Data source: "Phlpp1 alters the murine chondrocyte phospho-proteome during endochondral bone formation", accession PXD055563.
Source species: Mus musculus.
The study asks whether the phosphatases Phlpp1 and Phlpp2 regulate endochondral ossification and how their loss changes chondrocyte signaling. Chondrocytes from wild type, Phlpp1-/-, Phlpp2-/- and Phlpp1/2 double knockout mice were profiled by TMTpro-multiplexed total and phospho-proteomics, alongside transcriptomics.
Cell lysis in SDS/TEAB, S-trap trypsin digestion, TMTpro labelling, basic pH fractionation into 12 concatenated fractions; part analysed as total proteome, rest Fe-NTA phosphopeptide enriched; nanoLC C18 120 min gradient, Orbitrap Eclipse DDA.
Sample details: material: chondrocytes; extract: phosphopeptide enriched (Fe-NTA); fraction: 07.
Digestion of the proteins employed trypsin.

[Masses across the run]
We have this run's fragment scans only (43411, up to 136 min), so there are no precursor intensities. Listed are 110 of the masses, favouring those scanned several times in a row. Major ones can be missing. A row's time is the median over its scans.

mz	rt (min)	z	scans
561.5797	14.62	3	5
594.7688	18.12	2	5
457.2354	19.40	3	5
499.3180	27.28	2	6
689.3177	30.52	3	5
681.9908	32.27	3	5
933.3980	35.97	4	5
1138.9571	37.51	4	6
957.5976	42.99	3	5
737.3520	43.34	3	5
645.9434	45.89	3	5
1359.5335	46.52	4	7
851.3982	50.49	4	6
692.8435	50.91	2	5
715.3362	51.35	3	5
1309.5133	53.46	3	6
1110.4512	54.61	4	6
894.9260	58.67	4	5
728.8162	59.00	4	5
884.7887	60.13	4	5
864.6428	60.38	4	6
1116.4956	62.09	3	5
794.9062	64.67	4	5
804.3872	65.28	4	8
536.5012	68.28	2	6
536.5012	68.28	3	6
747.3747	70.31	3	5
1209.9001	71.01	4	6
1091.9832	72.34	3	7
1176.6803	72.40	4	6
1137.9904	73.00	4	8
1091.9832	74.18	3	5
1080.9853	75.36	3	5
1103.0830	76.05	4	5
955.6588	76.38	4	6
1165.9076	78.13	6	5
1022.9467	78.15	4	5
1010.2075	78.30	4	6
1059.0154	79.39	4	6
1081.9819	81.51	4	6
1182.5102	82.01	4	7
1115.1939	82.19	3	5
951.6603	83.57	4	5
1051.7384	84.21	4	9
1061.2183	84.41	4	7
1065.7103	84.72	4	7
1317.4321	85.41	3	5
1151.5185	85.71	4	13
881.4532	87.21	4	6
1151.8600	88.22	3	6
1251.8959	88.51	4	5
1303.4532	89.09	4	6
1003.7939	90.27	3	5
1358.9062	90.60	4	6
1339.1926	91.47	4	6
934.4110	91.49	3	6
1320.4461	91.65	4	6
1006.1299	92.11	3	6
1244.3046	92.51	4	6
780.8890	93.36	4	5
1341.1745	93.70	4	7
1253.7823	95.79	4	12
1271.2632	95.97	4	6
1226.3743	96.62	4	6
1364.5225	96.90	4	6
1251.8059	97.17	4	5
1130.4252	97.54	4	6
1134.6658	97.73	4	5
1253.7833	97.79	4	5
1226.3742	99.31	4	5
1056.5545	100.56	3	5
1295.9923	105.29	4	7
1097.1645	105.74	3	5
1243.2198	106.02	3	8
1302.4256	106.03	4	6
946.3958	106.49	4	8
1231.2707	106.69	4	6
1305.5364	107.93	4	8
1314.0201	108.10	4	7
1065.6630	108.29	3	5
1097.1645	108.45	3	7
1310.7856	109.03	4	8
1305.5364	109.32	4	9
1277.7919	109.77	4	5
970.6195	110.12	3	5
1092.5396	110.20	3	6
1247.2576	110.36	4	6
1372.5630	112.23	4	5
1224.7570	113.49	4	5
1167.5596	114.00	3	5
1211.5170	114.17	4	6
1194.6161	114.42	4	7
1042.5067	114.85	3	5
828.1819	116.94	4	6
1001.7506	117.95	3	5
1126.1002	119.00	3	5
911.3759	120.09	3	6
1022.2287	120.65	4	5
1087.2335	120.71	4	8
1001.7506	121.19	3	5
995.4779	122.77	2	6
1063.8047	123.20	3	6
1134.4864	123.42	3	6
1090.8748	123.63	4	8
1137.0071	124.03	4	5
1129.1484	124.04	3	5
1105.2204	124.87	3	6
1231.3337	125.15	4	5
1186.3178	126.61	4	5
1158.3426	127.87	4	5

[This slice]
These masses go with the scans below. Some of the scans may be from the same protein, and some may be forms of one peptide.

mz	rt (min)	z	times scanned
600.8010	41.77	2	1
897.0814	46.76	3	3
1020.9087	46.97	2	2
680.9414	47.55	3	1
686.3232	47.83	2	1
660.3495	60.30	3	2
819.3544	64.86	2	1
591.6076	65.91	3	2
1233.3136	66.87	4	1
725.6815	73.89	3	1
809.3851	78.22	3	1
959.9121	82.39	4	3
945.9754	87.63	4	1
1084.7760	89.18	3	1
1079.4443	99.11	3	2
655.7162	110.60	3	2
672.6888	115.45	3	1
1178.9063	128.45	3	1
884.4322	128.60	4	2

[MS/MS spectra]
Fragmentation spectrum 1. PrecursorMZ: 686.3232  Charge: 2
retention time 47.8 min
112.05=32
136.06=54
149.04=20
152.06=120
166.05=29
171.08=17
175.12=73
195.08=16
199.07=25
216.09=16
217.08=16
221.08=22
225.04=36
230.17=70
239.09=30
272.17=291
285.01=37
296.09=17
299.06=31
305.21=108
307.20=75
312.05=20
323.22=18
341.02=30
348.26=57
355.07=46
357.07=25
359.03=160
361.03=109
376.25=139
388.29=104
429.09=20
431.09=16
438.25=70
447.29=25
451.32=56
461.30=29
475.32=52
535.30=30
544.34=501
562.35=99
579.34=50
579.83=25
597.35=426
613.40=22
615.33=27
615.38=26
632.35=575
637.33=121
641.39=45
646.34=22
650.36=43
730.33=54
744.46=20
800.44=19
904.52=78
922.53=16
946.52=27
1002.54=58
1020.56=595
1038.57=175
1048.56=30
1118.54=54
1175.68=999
Candidate peptides:
#1 (tmtpro)-AVS(ph)PPPS(ph)PR, 99%
Peak identities:
y1 175.12
y2 272.17
tag ion 305.21
a1 348.26
b1 376.25
y4-H3PO4 438.25
b2 475.32
y5-H3PO4 535.30
b3-H3PO4 544.34
y6-H3PO4 632.35
prec-H3PO4 2+ 637.33
b4-H3PO4 641.39
y6 730.33

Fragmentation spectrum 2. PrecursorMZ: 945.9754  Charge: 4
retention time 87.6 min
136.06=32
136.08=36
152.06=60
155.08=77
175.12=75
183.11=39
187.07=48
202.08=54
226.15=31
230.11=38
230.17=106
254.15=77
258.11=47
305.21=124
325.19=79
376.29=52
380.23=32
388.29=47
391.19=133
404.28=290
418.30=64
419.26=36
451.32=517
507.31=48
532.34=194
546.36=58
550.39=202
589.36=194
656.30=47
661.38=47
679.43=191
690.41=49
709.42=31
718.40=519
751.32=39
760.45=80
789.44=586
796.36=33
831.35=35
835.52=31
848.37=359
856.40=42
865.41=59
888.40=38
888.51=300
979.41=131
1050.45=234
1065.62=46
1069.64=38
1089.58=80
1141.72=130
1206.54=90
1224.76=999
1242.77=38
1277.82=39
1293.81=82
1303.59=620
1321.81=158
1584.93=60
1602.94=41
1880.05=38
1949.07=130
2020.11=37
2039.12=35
Candidate peptides:
#1 (tmtpro)-LQYK(tmtpro)TPPPS(ph)YNSALTQPGVAMPTSGDSER, 45%
#2 (tmtpro)-LQYK(tmtpro)T(ph)PPPSYNSALTQPGVAMPTSGDSER, 25%
#3 (tmtpro)-LQYK(tmtpro)TPPPSYNS(ph)ALTQPGVAMPTSGDSER, 15%
#4 (tmtpro)-LQYK(tmtpro)TPPPSYNSALT(ph)QPGVAMPTSGDSER, 10%
Positional isomers that this scan does not fully resolve.
Peak identities under the best match:
immonium Y 136.08
y1 175.12
int PGV 254.15
tag ion 305.21
int PGVA 325.19
y3 391.19
b1 418.30
b2 546.36
b3 709.42
y7 751.32
y8-NH3 831.35
y8 848.37
y9 979.41
y10 1050.45
b4 1141.72
y12 1206.54
b5-H2O 1224.76
b5 1242.77
y13 1303.59
b6-H2O 1321.81
b9-H3PO4 1602.94
b11-H3PO4 1880.05

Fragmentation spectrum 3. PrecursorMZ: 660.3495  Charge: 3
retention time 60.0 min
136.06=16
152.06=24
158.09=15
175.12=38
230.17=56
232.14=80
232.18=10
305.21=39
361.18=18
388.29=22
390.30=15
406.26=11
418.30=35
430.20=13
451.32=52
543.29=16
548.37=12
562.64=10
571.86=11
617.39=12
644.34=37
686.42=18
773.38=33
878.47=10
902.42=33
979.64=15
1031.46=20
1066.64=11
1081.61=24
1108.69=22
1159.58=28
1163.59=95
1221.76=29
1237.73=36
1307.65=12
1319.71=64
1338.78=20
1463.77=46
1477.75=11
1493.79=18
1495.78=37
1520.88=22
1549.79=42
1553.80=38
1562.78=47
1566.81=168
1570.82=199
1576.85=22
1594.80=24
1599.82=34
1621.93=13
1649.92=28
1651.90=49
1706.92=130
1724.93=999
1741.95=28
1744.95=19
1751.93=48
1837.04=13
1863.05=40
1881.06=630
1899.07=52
Candidate peptides:
#1 (tmtpro)-IK(tmtpro)EEETLS(ph)EGR, 99%
Peak identities:
y1-NH3 158.09
y1 175.12
y2 232.14
tag ion 305.21
y3 361.18
a1 390.30
b1 418.30
y4-H3PO4 430.20
y5-H3PO4 543.29
y6-H3PO4 644.34
y7-H3PO4 773.38
y8-H3PO4 902.42
b3 979.64
y9-H3PO4 1031.46
b4 1108.69
b5 1237.73
b6 1338.78
y10-H3PO4 1463.77
b8-H3PO4 1520.88
b9-H3PO4 1649.92

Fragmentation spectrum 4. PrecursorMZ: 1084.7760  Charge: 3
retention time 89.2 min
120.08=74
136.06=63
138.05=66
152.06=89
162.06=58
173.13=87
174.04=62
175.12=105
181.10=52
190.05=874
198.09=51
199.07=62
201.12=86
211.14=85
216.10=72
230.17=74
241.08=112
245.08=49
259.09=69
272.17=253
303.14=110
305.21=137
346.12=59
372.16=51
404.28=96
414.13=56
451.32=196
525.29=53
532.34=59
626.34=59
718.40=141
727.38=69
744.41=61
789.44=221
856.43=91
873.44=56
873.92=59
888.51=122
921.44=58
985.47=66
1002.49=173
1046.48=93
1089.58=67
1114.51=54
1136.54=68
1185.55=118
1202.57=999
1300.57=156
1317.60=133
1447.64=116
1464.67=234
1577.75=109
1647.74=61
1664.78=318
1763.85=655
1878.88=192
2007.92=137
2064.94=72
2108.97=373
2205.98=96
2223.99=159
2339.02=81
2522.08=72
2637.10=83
Candidate peptides:
#1 (ac)-M(ox)LS(ph)QDSNDDTEDVSLFDAEEETTNRPR, 75%
#2 (ac)-M(ox)LSQDS(ph)NDDTEDVSLFDAEEETTNRPR, 25%
Positional isomers that this scan does not fully resolve.
Peak identities under the best match:
immonium F 120.08
a1 162.06
int SL-CO 173.13
y1 175.12
b1 190.05
int TN-H2O 198.09
int SL 201.12
int TN 216.10
int EE-H2O 241.08
int ED 245.08
int EE 259.09
y2 272.17
b2 303.14
int DTE 346.12
b3-H3PO4 372.16
y4-NH3 525.29
y5-NH3 626.34
y6-NH3 727.38
y6 744.41
y7-NH3 856.43
y15-NH3 2+ 873.92
y8-NH3 985.47
y8 1002.49
y18-NH3 2+ 1046.48
y9-NH3 1114.51
y10-NH3 1185.55
y10 1202.57
y11-NH3 1300.57
y11 1317.60
y12-NH3 1447.64
y12 1464.67
y13 1577.75
y14-NH3 1647.74
y14 1664.78
y15 1763.85
y16 1878.88
y17 2007.92
y18 2108.97
y19-H2O 2205.98
y19 2223.99
y20 2339.02
y22-H2O 2522.08
y23-H2O 2637.10

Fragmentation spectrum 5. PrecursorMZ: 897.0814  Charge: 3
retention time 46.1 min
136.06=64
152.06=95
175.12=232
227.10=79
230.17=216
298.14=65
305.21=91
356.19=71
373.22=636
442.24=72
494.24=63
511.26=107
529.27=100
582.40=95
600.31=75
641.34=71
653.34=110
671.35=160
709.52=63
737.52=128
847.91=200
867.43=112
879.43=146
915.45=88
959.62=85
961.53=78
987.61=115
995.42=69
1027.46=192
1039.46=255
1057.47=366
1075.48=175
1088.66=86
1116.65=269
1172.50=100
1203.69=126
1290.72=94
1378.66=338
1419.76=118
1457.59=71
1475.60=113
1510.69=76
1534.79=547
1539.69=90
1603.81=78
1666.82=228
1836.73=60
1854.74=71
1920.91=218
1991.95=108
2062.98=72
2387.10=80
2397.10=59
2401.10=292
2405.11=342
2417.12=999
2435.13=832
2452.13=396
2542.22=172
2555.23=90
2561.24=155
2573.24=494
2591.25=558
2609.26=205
Candidate peptides:
#1 (tmtpro)-K(tmtpro)SYESSEDC(cam)PEAASS(ph)PTR, 95%
Peak identities:
y1 175.12
int PE 227.10
int PEA 298.14
tag ion 305.21
y3-NH3 356.19
y3 373.22
y4-H3PO4 442.24
y5-H3PO4 529.27
y6-H3PO4 600.31
y7-H3PO4 671.35
a1 709.52
b1 737.52
b9 2+ 847.91
a3 959.62
b3 987.61
y9 995.42
y10-H3PO4 1057.47
a4 1088.66
b4 1116.65
y11-H3PO4 1172.50
b5 1203.69
b6 1290.72
b7 1419.76
y14-H3PO4 1475.60
b8 1534.79
y17-H3PO4 1854.74
b11 1920.91
b12 1991.95
b13 2062.98

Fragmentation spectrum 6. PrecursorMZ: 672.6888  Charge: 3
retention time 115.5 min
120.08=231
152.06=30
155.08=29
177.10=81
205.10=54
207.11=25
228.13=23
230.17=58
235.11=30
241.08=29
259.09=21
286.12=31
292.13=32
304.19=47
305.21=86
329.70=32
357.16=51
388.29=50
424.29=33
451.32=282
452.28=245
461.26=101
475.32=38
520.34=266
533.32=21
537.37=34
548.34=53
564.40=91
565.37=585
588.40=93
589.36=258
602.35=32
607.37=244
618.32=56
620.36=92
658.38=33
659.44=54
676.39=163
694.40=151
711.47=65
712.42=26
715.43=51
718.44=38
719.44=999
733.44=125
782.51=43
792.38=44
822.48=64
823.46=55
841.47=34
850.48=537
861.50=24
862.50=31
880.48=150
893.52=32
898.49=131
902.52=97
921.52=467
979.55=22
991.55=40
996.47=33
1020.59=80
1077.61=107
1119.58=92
Candidate peptides:
#1 (tmtpro)-FLPGMAVGFSSS(ph)K(tmtpro), 99%
Peak identities:
immonium F 120.08
int PG 155.08
int GF-CO 177.10
int GF 205.10
int FS-CO 207.11
int AVG 228.13
int FS 235.11
int PGM 286.12
int GFS 292.13
y3-H3PO4 2+ 304.19
tag ion 305.21
int PGMA 357.16
a1 424.29
y1 451.32
b1 452.28
y2-H3PO4 520.34
a2 537.37
b2 565.37
y3-H3PO4 607.37
y2 618.32
y4-H3PO4 694.40
b4 719.44
y4 792.38
a5 822.48
y5-H3PO4 841.47
b5 850.48
a6 893.52
y6-H3PO4 898.49
b6 921.52
y6 996.47
b7 1020.59
b8 1077.61

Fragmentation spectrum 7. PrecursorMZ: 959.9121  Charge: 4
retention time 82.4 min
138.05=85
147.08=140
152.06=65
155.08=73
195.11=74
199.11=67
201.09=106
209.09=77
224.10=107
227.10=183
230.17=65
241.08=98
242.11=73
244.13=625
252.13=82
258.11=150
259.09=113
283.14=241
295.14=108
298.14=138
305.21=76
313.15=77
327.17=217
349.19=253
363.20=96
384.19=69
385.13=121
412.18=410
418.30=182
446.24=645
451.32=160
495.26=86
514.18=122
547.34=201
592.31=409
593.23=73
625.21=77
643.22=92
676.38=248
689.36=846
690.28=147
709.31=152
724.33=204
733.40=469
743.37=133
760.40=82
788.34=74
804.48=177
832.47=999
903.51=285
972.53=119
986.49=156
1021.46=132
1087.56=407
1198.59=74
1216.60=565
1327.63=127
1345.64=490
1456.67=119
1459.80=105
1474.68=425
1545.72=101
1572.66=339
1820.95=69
Candidate peptides:
#1 (tmtpro)-LEEGVAS(ph)DEEEAEGAEPGSAPGQEPEAPPPAT(ph)PQ, 99%
Peak identities:
y1 147.08
int PG 155.08
int PP 195.11
int EA 201.09
int PGS-H2O 224.10
y2-NH3 227.10
int EE-H2O 241.08
int PGS 242.11
y2 244.13
int QE 258.11
int EE 259.09
int PGQ 283.14
int AEP 298.14
tag ion 305.21
int PGSA 313.15
y3-H3PO4 327.17
int APPP 363.20
int PGQE 412.18
b1 418.30
y5-H3PO4 495.26
b2 547.34
y6-H3PO4 592.31
y5 593.23
b3 676.38
y7-H3PO4 689.36
y6 690.28
b4 733.40
y8-H3PO4 760.40
a5 804.48
b5 832.47
b6 903.51
b7-H3PO4 972.53
y10-H3PO4 986.49
b8-H3PO4 1087.56
b9-H3PO4 1216.60
b10-H3PO4 1345.64
b11-H3PO4 1474.68
b12-H3PO4 1545.72
b11 1572.66

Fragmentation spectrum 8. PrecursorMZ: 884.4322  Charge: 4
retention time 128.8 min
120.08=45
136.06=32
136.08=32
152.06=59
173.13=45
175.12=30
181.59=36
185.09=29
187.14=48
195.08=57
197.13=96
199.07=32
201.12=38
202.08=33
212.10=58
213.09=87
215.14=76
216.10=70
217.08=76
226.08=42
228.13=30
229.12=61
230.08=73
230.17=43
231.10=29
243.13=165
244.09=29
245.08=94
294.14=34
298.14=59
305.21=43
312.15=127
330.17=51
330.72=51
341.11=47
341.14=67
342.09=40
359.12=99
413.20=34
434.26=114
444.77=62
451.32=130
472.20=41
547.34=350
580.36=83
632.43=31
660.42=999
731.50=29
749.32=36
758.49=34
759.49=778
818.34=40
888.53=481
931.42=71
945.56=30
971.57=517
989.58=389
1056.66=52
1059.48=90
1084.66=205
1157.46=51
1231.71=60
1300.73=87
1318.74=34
Candidate peptides:
#1 (tmtpro)-ELLVETLESLNT(ph)PNEAEAHSIQLENDEI, 55%
#2 (tmtpro)-ELLVETLESLNTPNEAEAHS(ph)IQLENDEI, 35%
Positional isomers that this scan does not fully resolve.
Peak identities under the best match:
int SL-CO 173.13
int TL-CO 187.14
int TL-H2O 197.13
int ES-H2O 199.07
int SL 201.12
int ND-CO 202.08
int PN 212.10
int ET-H2O 213.09
int TL 215.14
int NE-CO 216.10
int ES 217.08
int NE-H2O 226.08
int LN 228.13
int VE 229.12
int ND 230.08
int ET 231.10
y2-H2O 243.13
int NE 244.09
int DE 245.08
tag ion 305.21
int VET-H2O 312.15
int VET 330.17
int END-H2O 341.11
int PNE 341.14
int END 359.12
b1 434.26
y4-H2O 472.20
b2 547.34
a3 632.43
b3 660.42
a4 731.50
b4 759.49
b5 888.53
b6-H2O 971.57
b6 989.58
b7-H2O 1084.66
b8 1231.71
b9-H2O 1300.73
b9 1318.74

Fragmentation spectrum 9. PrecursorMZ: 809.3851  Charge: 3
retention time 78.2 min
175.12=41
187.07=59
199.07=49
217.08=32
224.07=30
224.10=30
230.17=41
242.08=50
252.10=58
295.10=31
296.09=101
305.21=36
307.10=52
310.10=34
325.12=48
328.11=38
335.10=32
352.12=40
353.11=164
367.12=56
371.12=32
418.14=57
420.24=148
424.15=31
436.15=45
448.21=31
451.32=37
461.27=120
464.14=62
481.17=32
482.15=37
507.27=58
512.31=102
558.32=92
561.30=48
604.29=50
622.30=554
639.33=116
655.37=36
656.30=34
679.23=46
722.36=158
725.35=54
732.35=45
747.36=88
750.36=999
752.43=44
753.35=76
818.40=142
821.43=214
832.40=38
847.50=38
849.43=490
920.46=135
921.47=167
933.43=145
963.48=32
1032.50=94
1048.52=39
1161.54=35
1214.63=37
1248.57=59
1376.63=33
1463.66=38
Candidate peptides:
#1 (tmtpro)-SS(ph)PPPLSGASEVDAGELGSER, 85%
#2 (tmtpro)-S(ph)SPPPLSGASEVDAGELGSER, 10%
Positional isomers that this scan does not fully resolve.
Peak identities under the best match:
y1 175.12
tag ion 305.21
y4 448.21
b2-H3PO4 461.27
b3-H3PO4 558.32
y5 561.30
b4-H3PO4 655.37
b3 656.30
a4 725.35
y7 747.36
b5-H3PO4 752.43
b4 753.35
y8 818.40
y9 933.43
b6 963.48
y10 1032.50
y11 1161.54
y12 1248.57
y14 1376.63
y15 1463.66

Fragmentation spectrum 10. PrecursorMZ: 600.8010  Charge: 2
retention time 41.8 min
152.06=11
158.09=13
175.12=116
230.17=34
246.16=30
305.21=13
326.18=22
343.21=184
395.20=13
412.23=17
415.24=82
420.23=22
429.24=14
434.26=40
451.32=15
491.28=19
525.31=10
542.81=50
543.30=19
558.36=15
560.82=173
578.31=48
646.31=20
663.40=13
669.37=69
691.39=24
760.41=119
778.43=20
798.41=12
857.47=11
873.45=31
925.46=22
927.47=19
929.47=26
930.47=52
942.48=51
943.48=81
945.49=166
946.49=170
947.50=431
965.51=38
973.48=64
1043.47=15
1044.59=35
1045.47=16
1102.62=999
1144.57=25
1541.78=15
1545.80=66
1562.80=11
Candidate peptides:
#1 (tmtpro)-EGSLS(ph)PAR, 99%
Peak identities:
y1-NH3 158.09
y1 175.12
y2 246.16
tag ion 305.21
y3-NH3 326.18
y3 343.21
y4-H3PO4 412.23
b1 434.26
b2 491.28
y5-H3PO4 525.31
b3 578.31
a4 663.40
y7-H3PO4 669.37
b4 691.39
b5-H3PO4 760.41
b6-H3PO4 857.47

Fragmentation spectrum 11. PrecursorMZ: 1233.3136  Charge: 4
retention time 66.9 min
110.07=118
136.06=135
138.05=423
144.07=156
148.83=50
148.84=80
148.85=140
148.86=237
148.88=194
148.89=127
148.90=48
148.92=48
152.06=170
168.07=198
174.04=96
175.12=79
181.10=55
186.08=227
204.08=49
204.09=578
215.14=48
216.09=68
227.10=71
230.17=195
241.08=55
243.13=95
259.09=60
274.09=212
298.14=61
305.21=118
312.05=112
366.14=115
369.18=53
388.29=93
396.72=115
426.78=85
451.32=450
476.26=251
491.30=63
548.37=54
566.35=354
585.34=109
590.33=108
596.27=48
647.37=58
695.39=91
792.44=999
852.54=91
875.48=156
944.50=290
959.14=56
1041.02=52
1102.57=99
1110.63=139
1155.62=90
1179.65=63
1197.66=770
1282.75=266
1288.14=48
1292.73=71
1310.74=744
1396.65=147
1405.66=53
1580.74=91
Candidate peptides:
#1 (tmtpro)-K(tmtpro)DEESIPM(ox)ETEETHLEDTAES(ph)QQN(deam)GEEGTSTPEDK(tmtpro), 40%
#2 (tmtpro)-K(tmtpro)DEESIPM(ox)ETEETHLEDTAESQQNGEEGTST(ph)PEDK(tmtpro) at M+1, 35%
Peak identities under the best match:
immonium H 110.07
int LE-CO 215.14
int PE 227.10
int EE-H2O 241.08
int LE 243.13
int EE 259.09
tag ion 305.21
y4 2+ 396.72
b2 2+ 426.78
y1 451.32
b3 2+ 491.30
y2 566.35
b5-H2O 2+ 590.33
y3 695.39
y4 792.44
b2 852.54
y5-H2O 875.48
b4 1110.63
b5-H2O 1179.65
b5 1197.66
a6 1282.75
b6-H2O 1292.73
b6 1310.74

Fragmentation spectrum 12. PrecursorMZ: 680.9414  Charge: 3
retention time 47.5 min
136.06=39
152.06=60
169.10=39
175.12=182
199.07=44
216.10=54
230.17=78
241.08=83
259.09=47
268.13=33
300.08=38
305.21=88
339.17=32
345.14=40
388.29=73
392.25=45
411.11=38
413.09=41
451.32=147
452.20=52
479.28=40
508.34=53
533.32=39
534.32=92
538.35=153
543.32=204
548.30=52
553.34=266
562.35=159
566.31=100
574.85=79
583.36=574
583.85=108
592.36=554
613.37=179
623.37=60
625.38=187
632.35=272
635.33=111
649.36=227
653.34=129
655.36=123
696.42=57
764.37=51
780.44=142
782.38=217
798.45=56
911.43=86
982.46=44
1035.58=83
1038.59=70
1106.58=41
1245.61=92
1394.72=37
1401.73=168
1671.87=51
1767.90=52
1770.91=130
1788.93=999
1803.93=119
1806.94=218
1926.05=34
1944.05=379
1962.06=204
Candidate peptides:
#1 (tmtpro)-SSSSEEASQELES(ph)DDG, 55%
#2 (tmtpro)-SSSSEEAS(ph)QELESDDG, 30%
Positional isomers that this scan does not fully resolve.
Peak identities under the best match:
tag ion 305.21
b1 392.25
b2 479.28
b3-H2O 548.30
b3 566.31
b4-H2O 635.33
b4 653.34
b5-H2O 764.37
b5 782.38
b6 911.43
b7 982.46

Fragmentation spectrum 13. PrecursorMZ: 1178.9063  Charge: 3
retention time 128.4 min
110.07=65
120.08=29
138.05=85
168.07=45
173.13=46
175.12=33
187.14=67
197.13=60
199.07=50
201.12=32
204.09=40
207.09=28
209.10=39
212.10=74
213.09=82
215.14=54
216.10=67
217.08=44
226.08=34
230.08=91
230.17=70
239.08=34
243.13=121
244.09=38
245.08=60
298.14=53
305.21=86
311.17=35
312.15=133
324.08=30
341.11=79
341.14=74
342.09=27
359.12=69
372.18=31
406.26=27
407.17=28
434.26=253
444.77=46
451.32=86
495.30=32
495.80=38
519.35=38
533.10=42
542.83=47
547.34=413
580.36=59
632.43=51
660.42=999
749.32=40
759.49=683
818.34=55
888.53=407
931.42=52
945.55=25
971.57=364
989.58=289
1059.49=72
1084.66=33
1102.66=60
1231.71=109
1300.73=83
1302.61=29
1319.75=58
Candidate peptides:
#1 (tmtpro)-ELLVETLESLNTPNEAEAHS(ph)IQLENDEI, 40%
#2 (tmtpro)-ELLVETLESLNT(ph)PNEAEAHSIQLENDEI, 35%
#3 (tmtpro)-ELLVETLES(ph)LNTPNEAEAHSIQLENDEI, 15%
Positional isomers that this scan does not fully resolve.
Peak identities under the best match:
immonium H 110.07
int SL-CO 173.13
int TL-CO 187.14
int TL-H2O 197.13
int ES-H2O 199.07
int SL 201.12
int AH 209.10
int PN 212.10
int TL 215.14
int NT 216.10
int ES 217.08
int NE-H2O 226.08
int ND 230.08
y2-H2O 243.13
int NE 244.09
int DE 245.08
tag ion 305.21
int END-H2O 341.11
int PNE 341.14
int END 359.12
a1 406.26
b1 434.26
a2 519.35
b2 547.34
a3 632.43
b3 660.42
b4 759.49
b5 888.53
b6-H2O 971.57
b6 989.58
b7-H2O 1084.66
b7 1102.66
b8 1231.71
b9-H2O 1300.73

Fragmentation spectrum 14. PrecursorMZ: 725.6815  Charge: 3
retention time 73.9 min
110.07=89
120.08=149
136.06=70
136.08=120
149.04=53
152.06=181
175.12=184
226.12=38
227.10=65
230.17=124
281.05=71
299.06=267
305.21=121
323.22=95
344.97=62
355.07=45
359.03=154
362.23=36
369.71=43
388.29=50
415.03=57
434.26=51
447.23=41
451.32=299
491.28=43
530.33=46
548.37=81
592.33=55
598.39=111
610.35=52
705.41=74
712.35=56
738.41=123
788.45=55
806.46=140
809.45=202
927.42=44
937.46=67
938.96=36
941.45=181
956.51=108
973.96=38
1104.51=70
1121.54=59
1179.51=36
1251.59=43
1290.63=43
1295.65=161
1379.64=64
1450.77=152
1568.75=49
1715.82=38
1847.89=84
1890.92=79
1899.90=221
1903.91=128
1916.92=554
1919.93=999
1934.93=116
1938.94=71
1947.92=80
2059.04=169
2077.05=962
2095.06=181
Candidate peptides:
#1 (tmtpro)-GFTAGAFYGTAGS(ph)RGQSR, 60%
#2 (tmtpro)-GFTAGAFYGT(ph)AGSRGQSR, 20%
#3 (tmtpro)-GFTAGAFYGTAGSRGQS(ph)R, 10%
Positional isomers that this scan does not fully resolve.
Peak identities under the best match:
immonium F 120.08
immonium Y 136.08
y1 175.12
tag ion 305.21
b1 362.23
y4 447.23
b3 610.35
b5 738.41
b6 809.45
b7 956.51
y11-H3PO4 1121.54
y16-H3PO4 1568.75
y17-H3PO4 1715.82

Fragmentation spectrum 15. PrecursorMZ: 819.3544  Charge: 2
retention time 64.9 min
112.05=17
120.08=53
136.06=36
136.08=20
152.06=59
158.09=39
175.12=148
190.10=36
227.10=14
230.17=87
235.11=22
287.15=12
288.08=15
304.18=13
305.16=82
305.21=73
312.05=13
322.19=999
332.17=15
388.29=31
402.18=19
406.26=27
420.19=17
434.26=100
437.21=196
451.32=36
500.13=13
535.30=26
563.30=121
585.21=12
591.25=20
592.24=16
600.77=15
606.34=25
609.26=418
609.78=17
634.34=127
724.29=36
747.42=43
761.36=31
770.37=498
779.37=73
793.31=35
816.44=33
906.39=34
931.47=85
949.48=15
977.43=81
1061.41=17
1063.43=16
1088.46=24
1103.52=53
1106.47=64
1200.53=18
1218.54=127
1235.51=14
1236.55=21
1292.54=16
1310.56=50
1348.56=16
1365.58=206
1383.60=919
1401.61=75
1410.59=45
Candidate peptides:
#1 (tmtpro)-EEALS(ph)DGDDFR, 99%
Peak identities:
immonium F 120.08
y1-NH3 158.09
y1 175.12
int DGD 288.08
y2-H2O 304.18
y2-NH3 305.16
tag ion 305.21
y2 322.19
a1 406.26
y3-NH3 420.19
b1 434.26
y3 437.21
a2 535.30
b2 563.30
y5-H2O 591.25
y5-NH3 592.24
a3 606.34
y5 609.26
b3 634.34
y6 724.29
b4 747.42
prec-H3PO4 2+ 770.37
y7-H3PO4 793.31
b5-H3PO4 816.44
y8-H3PO4 906.39
b6-H3PO4 931.47
y9-H3PO4 977.43
b8-H3PO4 1103.52
y10-H3PO4 1106.47
b9-H3PO4 1218.54

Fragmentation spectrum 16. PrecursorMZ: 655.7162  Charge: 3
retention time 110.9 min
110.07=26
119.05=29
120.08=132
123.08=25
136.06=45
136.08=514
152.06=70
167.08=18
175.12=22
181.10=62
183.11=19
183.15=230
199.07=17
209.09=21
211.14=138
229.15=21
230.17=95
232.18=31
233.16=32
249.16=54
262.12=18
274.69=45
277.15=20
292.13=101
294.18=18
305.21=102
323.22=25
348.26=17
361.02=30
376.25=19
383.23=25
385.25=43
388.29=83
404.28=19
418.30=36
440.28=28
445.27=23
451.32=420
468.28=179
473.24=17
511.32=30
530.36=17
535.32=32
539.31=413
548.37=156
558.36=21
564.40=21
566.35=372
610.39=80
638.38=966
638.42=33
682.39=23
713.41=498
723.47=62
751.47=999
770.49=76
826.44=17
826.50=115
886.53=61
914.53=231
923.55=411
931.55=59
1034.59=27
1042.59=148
Candidate peptides:
#1 (tmtpro)-YAVLYQPLFDK(tmtpro), 99%
Peak identities:
immonium F 120.08
immonium Y 136.08
int PL-CO 183.15
int PL 211.14
int LY-CO 249.16
int LY 277.15
int YQ 292.13
tag ion 305.21
a1 440.28
y1 451.32
b1 468.28
int PLFD 473.24
a2 511.32
b2 539.31
y2 566.35
a3 610.39
b3 638.38
y3 713.41
a4 723.47
b4 751.47
y4 826.50
a5 886.53
b5 914.53
y5 923.55
y6-NH3 1034.59
b6 1042.59

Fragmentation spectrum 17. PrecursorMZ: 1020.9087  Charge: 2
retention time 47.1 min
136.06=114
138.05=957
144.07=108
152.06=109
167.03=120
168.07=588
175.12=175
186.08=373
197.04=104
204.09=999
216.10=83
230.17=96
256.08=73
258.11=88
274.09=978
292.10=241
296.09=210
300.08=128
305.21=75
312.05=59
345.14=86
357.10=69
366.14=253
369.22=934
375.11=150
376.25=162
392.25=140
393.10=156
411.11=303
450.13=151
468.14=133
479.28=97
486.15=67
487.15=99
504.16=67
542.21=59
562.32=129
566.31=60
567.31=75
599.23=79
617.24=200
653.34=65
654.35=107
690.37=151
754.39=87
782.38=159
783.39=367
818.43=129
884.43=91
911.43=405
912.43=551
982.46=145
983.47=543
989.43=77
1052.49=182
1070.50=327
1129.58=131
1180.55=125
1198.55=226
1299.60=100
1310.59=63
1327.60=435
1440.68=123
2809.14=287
Candidate peptides:
#1 (tmtpro)-SSSSEEASQELES(ph)DDG, 80%
#2 (tmtpro)-SSSSEEAS(ph)QELESDDG, 5%
Positional isomers that this scan does not fully resolve.
Peak identities under the best match:
tag ion 305.21
y4-H3PO4 375.11
b1 392.25
b2 479.28
y5-H3PO4 504.16
b3 566.31
y6-H3PO4 617.24
b4 653.34
a5 754.39
b5 782.38
b6 911.43
b7 982.46

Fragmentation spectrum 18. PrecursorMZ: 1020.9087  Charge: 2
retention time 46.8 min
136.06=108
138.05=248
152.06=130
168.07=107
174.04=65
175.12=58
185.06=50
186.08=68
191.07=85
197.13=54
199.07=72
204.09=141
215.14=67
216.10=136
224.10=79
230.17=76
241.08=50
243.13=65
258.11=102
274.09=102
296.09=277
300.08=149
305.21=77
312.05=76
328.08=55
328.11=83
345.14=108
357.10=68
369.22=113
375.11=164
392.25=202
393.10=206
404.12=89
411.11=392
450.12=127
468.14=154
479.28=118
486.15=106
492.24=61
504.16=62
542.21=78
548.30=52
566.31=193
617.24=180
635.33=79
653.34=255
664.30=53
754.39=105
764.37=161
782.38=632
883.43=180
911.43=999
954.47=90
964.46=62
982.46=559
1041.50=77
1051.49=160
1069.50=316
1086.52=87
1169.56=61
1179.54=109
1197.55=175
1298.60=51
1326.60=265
Candidate peptides:
#1 (tmtpro)-SSSSEEASQELES(ph)DDG, 99%
Peak identities:
y2 191.07
int EL-CO 215.14
int SQ 216.10
int EL 243.13
int QE 258.11
tag ion 305.21
int SQE 345.14
y4-H3PO4 375.11
b1 392.25
b2 479.28
y5-H3PO4 504.16
b3-H2O 548.30
b3 566.31
y6-H3PO4 617.24
b4-H2O 635.33
b4 653.34
a5 754.39
b5-H2O 764.37
b5 782.38
a6 883.43
b6 911.43
a7 954.47
b7-H2O 964.46
b7 982.46
a8 1041.50
b8-H2O 1051.49
b8 1069.50
a9 1169.56
b9-H2O 1179.54
b9 1197.55
a10 1298.60
b10 1326.60

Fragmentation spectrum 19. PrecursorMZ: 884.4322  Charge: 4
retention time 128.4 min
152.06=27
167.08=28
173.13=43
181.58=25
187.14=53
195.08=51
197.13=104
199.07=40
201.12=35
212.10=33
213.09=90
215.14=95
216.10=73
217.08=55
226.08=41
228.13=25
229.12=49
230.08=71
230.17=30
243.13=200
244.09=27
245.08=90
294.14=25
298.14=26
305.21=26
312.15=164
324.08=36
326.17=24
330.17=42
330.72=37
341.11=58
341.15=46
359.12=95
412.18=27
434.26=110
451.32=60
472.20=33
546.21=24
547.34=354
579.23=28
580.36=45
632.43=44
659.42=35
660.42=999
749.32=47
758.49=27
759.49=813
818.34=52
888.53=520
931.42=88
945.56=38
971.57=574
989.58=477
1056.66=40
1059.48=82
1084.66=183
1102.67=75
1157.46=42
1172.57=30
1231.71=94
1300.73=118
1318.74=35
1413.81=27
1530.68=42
Candidate peptides:
#1 (tmtpro)-ELLVETLESLNT(ph)PNEAEAHSIQLENDEI, 60%
#2 (tmtpro)-ELLVETLESLNTPNEAEAHS(ph)IQLENDEI, 30%
Positional isomers that this scan does not fully resolve.
Peak identities under the best match:
int SL-CO 173.13
int TL-CO 187.14
int TL-H2O 197.13
int ES-H2O 199.07
int SL 201.12
int PN 212.10
int TL 215.14
int NE-CO 216.10
int ES 217.08
int NE-H2O 226.08
int LN 228.13
int VE 229.12
int ND 230.08
y2-H2O 243.13
int NE 244.09
int DE 245.08
tag ion 305.21
int VET-H2O 312.15
int VET 330.17
int END-H2O 341.11
int PNE 341.15
int END 359.12
int PNEA 412.18
b1 434.26
y4-H2O 472.20
b2 547.34
a3 632.43
b3 660.42
b4 759.49
b5 888.53
b6-H2O 971.57
b6 989.58
b7-H2O 1084.66
b7 1102.67
b8 1231.71
b9-H2O 1300.73
b9 1318.74
b10-H2O 1413.81

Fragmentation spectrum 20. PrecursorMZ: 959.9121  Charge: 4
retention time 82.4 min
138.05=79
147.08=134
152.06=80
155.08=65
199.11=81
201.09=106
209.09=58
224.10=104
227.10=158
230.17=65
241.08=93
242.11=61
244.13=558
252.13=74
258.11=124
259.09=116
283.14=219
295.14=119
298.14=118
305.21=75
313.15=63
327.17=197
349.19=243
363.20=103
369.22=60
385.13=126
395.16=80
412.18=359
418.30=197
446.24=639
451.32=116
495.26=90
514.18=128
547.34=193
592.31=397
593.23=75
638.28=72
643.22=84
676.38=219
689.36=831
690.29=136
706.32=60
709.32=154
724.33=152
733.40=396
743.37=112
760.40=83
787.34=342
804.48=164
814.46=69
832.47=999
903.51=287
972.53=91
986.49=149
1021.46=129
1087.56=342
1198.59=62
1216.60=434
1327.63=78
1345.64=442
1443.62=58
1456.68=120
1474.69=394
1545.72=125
Same precursor as scan 7 and at about the same time. Recurring here: that scan's b3, b4, b5, b6, y1, y2, y5 and y6.
Candidate peptides:
#1 (tmtpro)-LEEGVAS(ph)DEEEAEGAEPGSAPGQEPEAPPPAT(ph)PQ, 99%
Peak identities:
y1 147.08
int PG 155.08
int EA 201.09
int PGS-H2O 224.10
y2-NH3 227.10
int EE-H2O 241.08
int PGS 242.11
y2 244.13
int QE 258.11
int EE 259.09
int PGQ 283.14
int AEP 298.14
tag ion 305.21
int PGSA 313.15
y3-H3PO4 327.17
int APPP 363.20
int PGQE 412.18
b1 418.30
y5-H3PO4 495.26
b2 547.34
y6-H3PO4 592.31
y5 593.23
int PGQEPE 638.28
b3 676.38
y7-H3PO4 689.36
y6 690.29
b4 733.40
y8-H3PO4 760.40
y7 787.34
a5 804.48
b5-H2O 814.46
b5 832.47
b6 903.51
b7-H3PO4 972.53
y10-H3PO4 986.49
b8-H3PO4 1087.56
b9-H3PO4 1216.60
b10-H3PO4 1345.64
b10 1443.62
b11-H3PO4 1474.69
b12-H3PO4 1545.72

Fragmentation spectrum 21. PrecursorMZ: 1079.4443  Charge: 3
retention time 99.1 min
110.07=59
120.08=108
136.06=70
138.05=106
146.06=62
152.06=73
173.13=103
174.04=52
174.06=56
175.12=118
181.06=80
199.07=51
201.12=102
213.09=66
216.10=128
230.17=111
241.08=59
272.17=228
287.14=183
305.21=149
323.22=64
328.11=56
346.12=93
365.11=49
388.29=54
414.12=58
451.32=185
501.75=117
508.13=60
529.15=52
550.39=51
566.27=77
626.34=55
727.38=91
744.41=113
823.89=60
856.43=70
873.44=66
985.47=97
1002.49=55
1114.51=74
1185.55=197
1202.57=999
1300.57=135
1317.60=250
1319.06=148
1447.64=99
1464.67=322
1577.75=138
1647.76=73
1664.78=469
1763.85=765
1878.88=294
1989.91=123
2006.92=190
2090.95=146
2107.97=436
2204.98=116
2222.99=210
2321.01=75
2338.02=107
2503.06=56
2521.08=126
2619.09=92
Candidate peptides:
#1 (ac)-MLSQDS(ph)NDDTEDVSLFDAEEETTNRPR, 65%
#2 (ac)-MLSQDSNDDT(ph)EDVSLFDAEEETTNRPR, 30%
Positional isomers that this scan does not fully resolve.
Peak identities under the best match:
immonium F 120.08
a1 146.06
int LS-CO 173.13
b1 174.06
y1 175.12
int LS 201.12
int SQ 216.10
y2 272.17
b2 287.14
int DTE-H2O 328.11
int DTE 346.12
y8 2+ 501.75
y9 2+ 566.27
y5-NH3 626.34
y6-NH3 727.38
y6 744.41
y14-H2O 2+ 823.89
y7-NH3 856.43
y7 873.44
y8-NH3 985.47
y8 1002.49
y9-NH3 1114.51
y10-NH3 1185.55
y10 1202.57
y11-NH3 1300.57
y11 1317.60
y23-H3PO4 2+ 1319.06
y12-NH3 1447.64
y12 1464.67
y13 1577.75
y14-NH3 1647.76
y14 1664.78
y15 1763.85
y16 1878.88
y17-H2O 1989.91
y18-H2O 2090.95
y20-H2O 2321.01

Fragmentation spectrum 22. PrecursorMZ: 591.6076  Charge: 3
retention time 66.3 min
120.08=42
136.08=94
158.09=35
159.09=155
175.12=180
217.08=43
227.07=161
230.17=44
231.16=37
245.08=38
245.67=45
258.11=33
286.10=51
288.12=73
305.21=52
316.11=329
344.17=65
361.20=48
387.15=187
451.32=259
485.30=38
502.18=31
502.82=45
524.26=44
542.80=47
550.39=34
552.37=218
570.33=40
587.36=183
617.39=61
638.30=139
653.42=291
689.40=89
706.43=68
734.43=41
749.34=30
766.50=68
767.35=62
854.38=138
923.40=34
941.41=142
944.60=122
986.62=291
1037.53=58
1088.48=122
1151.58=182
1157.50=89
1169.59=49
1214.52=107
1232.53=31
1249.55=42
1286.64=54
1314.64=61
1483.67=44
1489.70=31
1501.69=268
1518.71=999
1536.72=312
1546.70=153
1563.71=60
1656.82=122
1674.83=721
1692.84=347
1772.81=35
Candidate peptides:
#1 (tmtpro)-RGS(ph)FSSENYWR, 98%
Peak identities:
immonium F 120.08
immonium Y 136.08
y1-NH3 158.09
immonium W 159.09
y1 175.12
b1 2+ 231.16
tag ion 305.21
y2-NH3 344.17
y2 361.20
y3 524.26
b3-H3PO4 587.36
y4 638.30
b4-H3PO4 734.43
y5-H2O 749.34
y5 767.35
y6 854.38
y7-H2O 923.40
y7 941.41
b7-H3PO4 1037.53
y8 1088.48
b8-H3PO4 1151.58
y9-H3PO4 1157.50
y10-H3PO4 1214.52
b8-NH3 1232.53
b8 1249.55
b9-H3PO4 1314.64
prec 1772.81

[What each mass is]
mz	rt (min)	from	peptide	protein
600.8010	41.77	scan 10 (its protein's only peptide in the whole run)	(tmtpro)-EGSLS(ph)PAR	Fbxo42 (rests on one peptide)
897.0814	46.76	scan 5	(tmtpro)-K(tmtpro)SYESSEDC(cam)PEAASS(ph)PTR	Alkbh5
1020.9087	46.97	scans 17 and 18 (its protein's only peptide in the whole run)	(tmtpro)-SSSSEEASQELES(ph)DDG	Pid1 (rests on one peptide)
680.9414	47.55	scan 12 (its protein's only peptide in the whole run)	(tmtpro)-SSSSEEASQELES(ph)DDG (site uncertain)	Pid1 (rests on one peptide)
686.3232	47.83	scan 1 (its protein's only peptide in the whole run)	(tmtpro)-AVS(ph)PPPS(ph)PR	Tnrc18 (rests on one peptide)
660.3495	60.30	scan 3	(tmtpro)-IK(tmtpro)EEETLS(ph)EGR	Xpc
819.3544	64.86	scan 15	(tmtpro)-EEALS(ph)DGDDFR	Xpc
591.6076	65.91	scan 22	(tmtpro)-RGS(ph)FSSENYWR	Alkbh5
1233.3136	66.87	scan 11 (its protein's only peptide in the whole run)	(tmtpro)-K(tmtpro)DEESIPM(ox)ETEETHLEDTAES(ph)QQN(deam)GEEGTSTPEDK(tmtpro) (only a guess)	Smarce1, if the peptide is right (rests on one peptide)
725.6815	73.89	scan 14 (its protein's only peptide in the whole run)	(tmtpro)-GFTAGAFYGTAGS(ph)RGQSR (site uncertain)	Tspan9 (rests on one peptide)
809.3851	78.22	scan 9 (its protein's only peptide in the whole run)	(tmtpro)-SS(ph)PPPLSGASEVDAGELGSER (site uncertain)	Dpy19l1 (rests on one peptide)
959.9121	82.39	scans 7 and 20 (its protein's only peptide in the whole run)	(tmtpro)-LEEGVAS(ph)DEEEAEGAEPGSAPGQEPEAPPPAT(ph)PQ	Myh14 (rests on one peptide)
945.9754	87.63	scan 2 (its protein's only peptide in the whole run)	(tmtpro)-LQYK(tmtpro)TPPPS(ph)YNSALTQPGVAMPTSGDSER (site uncertain)	Uvrag (rests on one peptide)
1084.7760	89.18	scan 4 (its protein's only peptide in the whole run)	(ac)-M(ox)LS(ph)QDSNDDTEDVSLFDAEEETTNRPR (site uncertain)	Tvp23b (rests on one peptide)
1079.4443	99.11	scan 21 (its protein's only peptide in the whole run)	(ac)-MLSQDS(ph)NDDTEDVSLFDAEEETTNRPR (site uncertain)	Tvp23b (rests on one peptide)
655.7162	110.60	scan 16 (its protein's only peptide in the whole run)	(tmtpro)-YAVLYQPLFDK(tmtpro)	Nap1l1 (rests on one peptide)
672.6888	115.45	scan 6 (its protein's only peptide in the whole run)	(tmtpro)-FLPGMAVGFSSS(ph)K(tmtpro)	Srm (rests on one peptide)
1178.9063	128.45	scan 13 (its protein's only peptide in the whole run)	(tmtpro)-ELLVETLESLNTPNEAEAHS(ph)IQLENDEI (site uncertain)	Cgref1 (rests on one peptide)
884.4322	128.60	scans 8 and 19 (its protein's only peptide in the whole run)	(tmtpro)-ELLVETLESLNT(ph)PNEAEAHSIQLENDEI (site uncertain)	Cgref1 (rests on one peptide)

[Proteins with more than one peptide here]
- Scans 3 and 15: 2 peptides of DNA repair protein complementing XP-C cells homolog (Xpc, P51612). These scans cover residues 89-99 and 362-372 of its 930 residues.
- Scans 5 and 22: 2 peptides of RNA demethylase ALKBH5 (Alkbh5, Q3TSG4). These scans cover residues 360-388 of its 395 residues.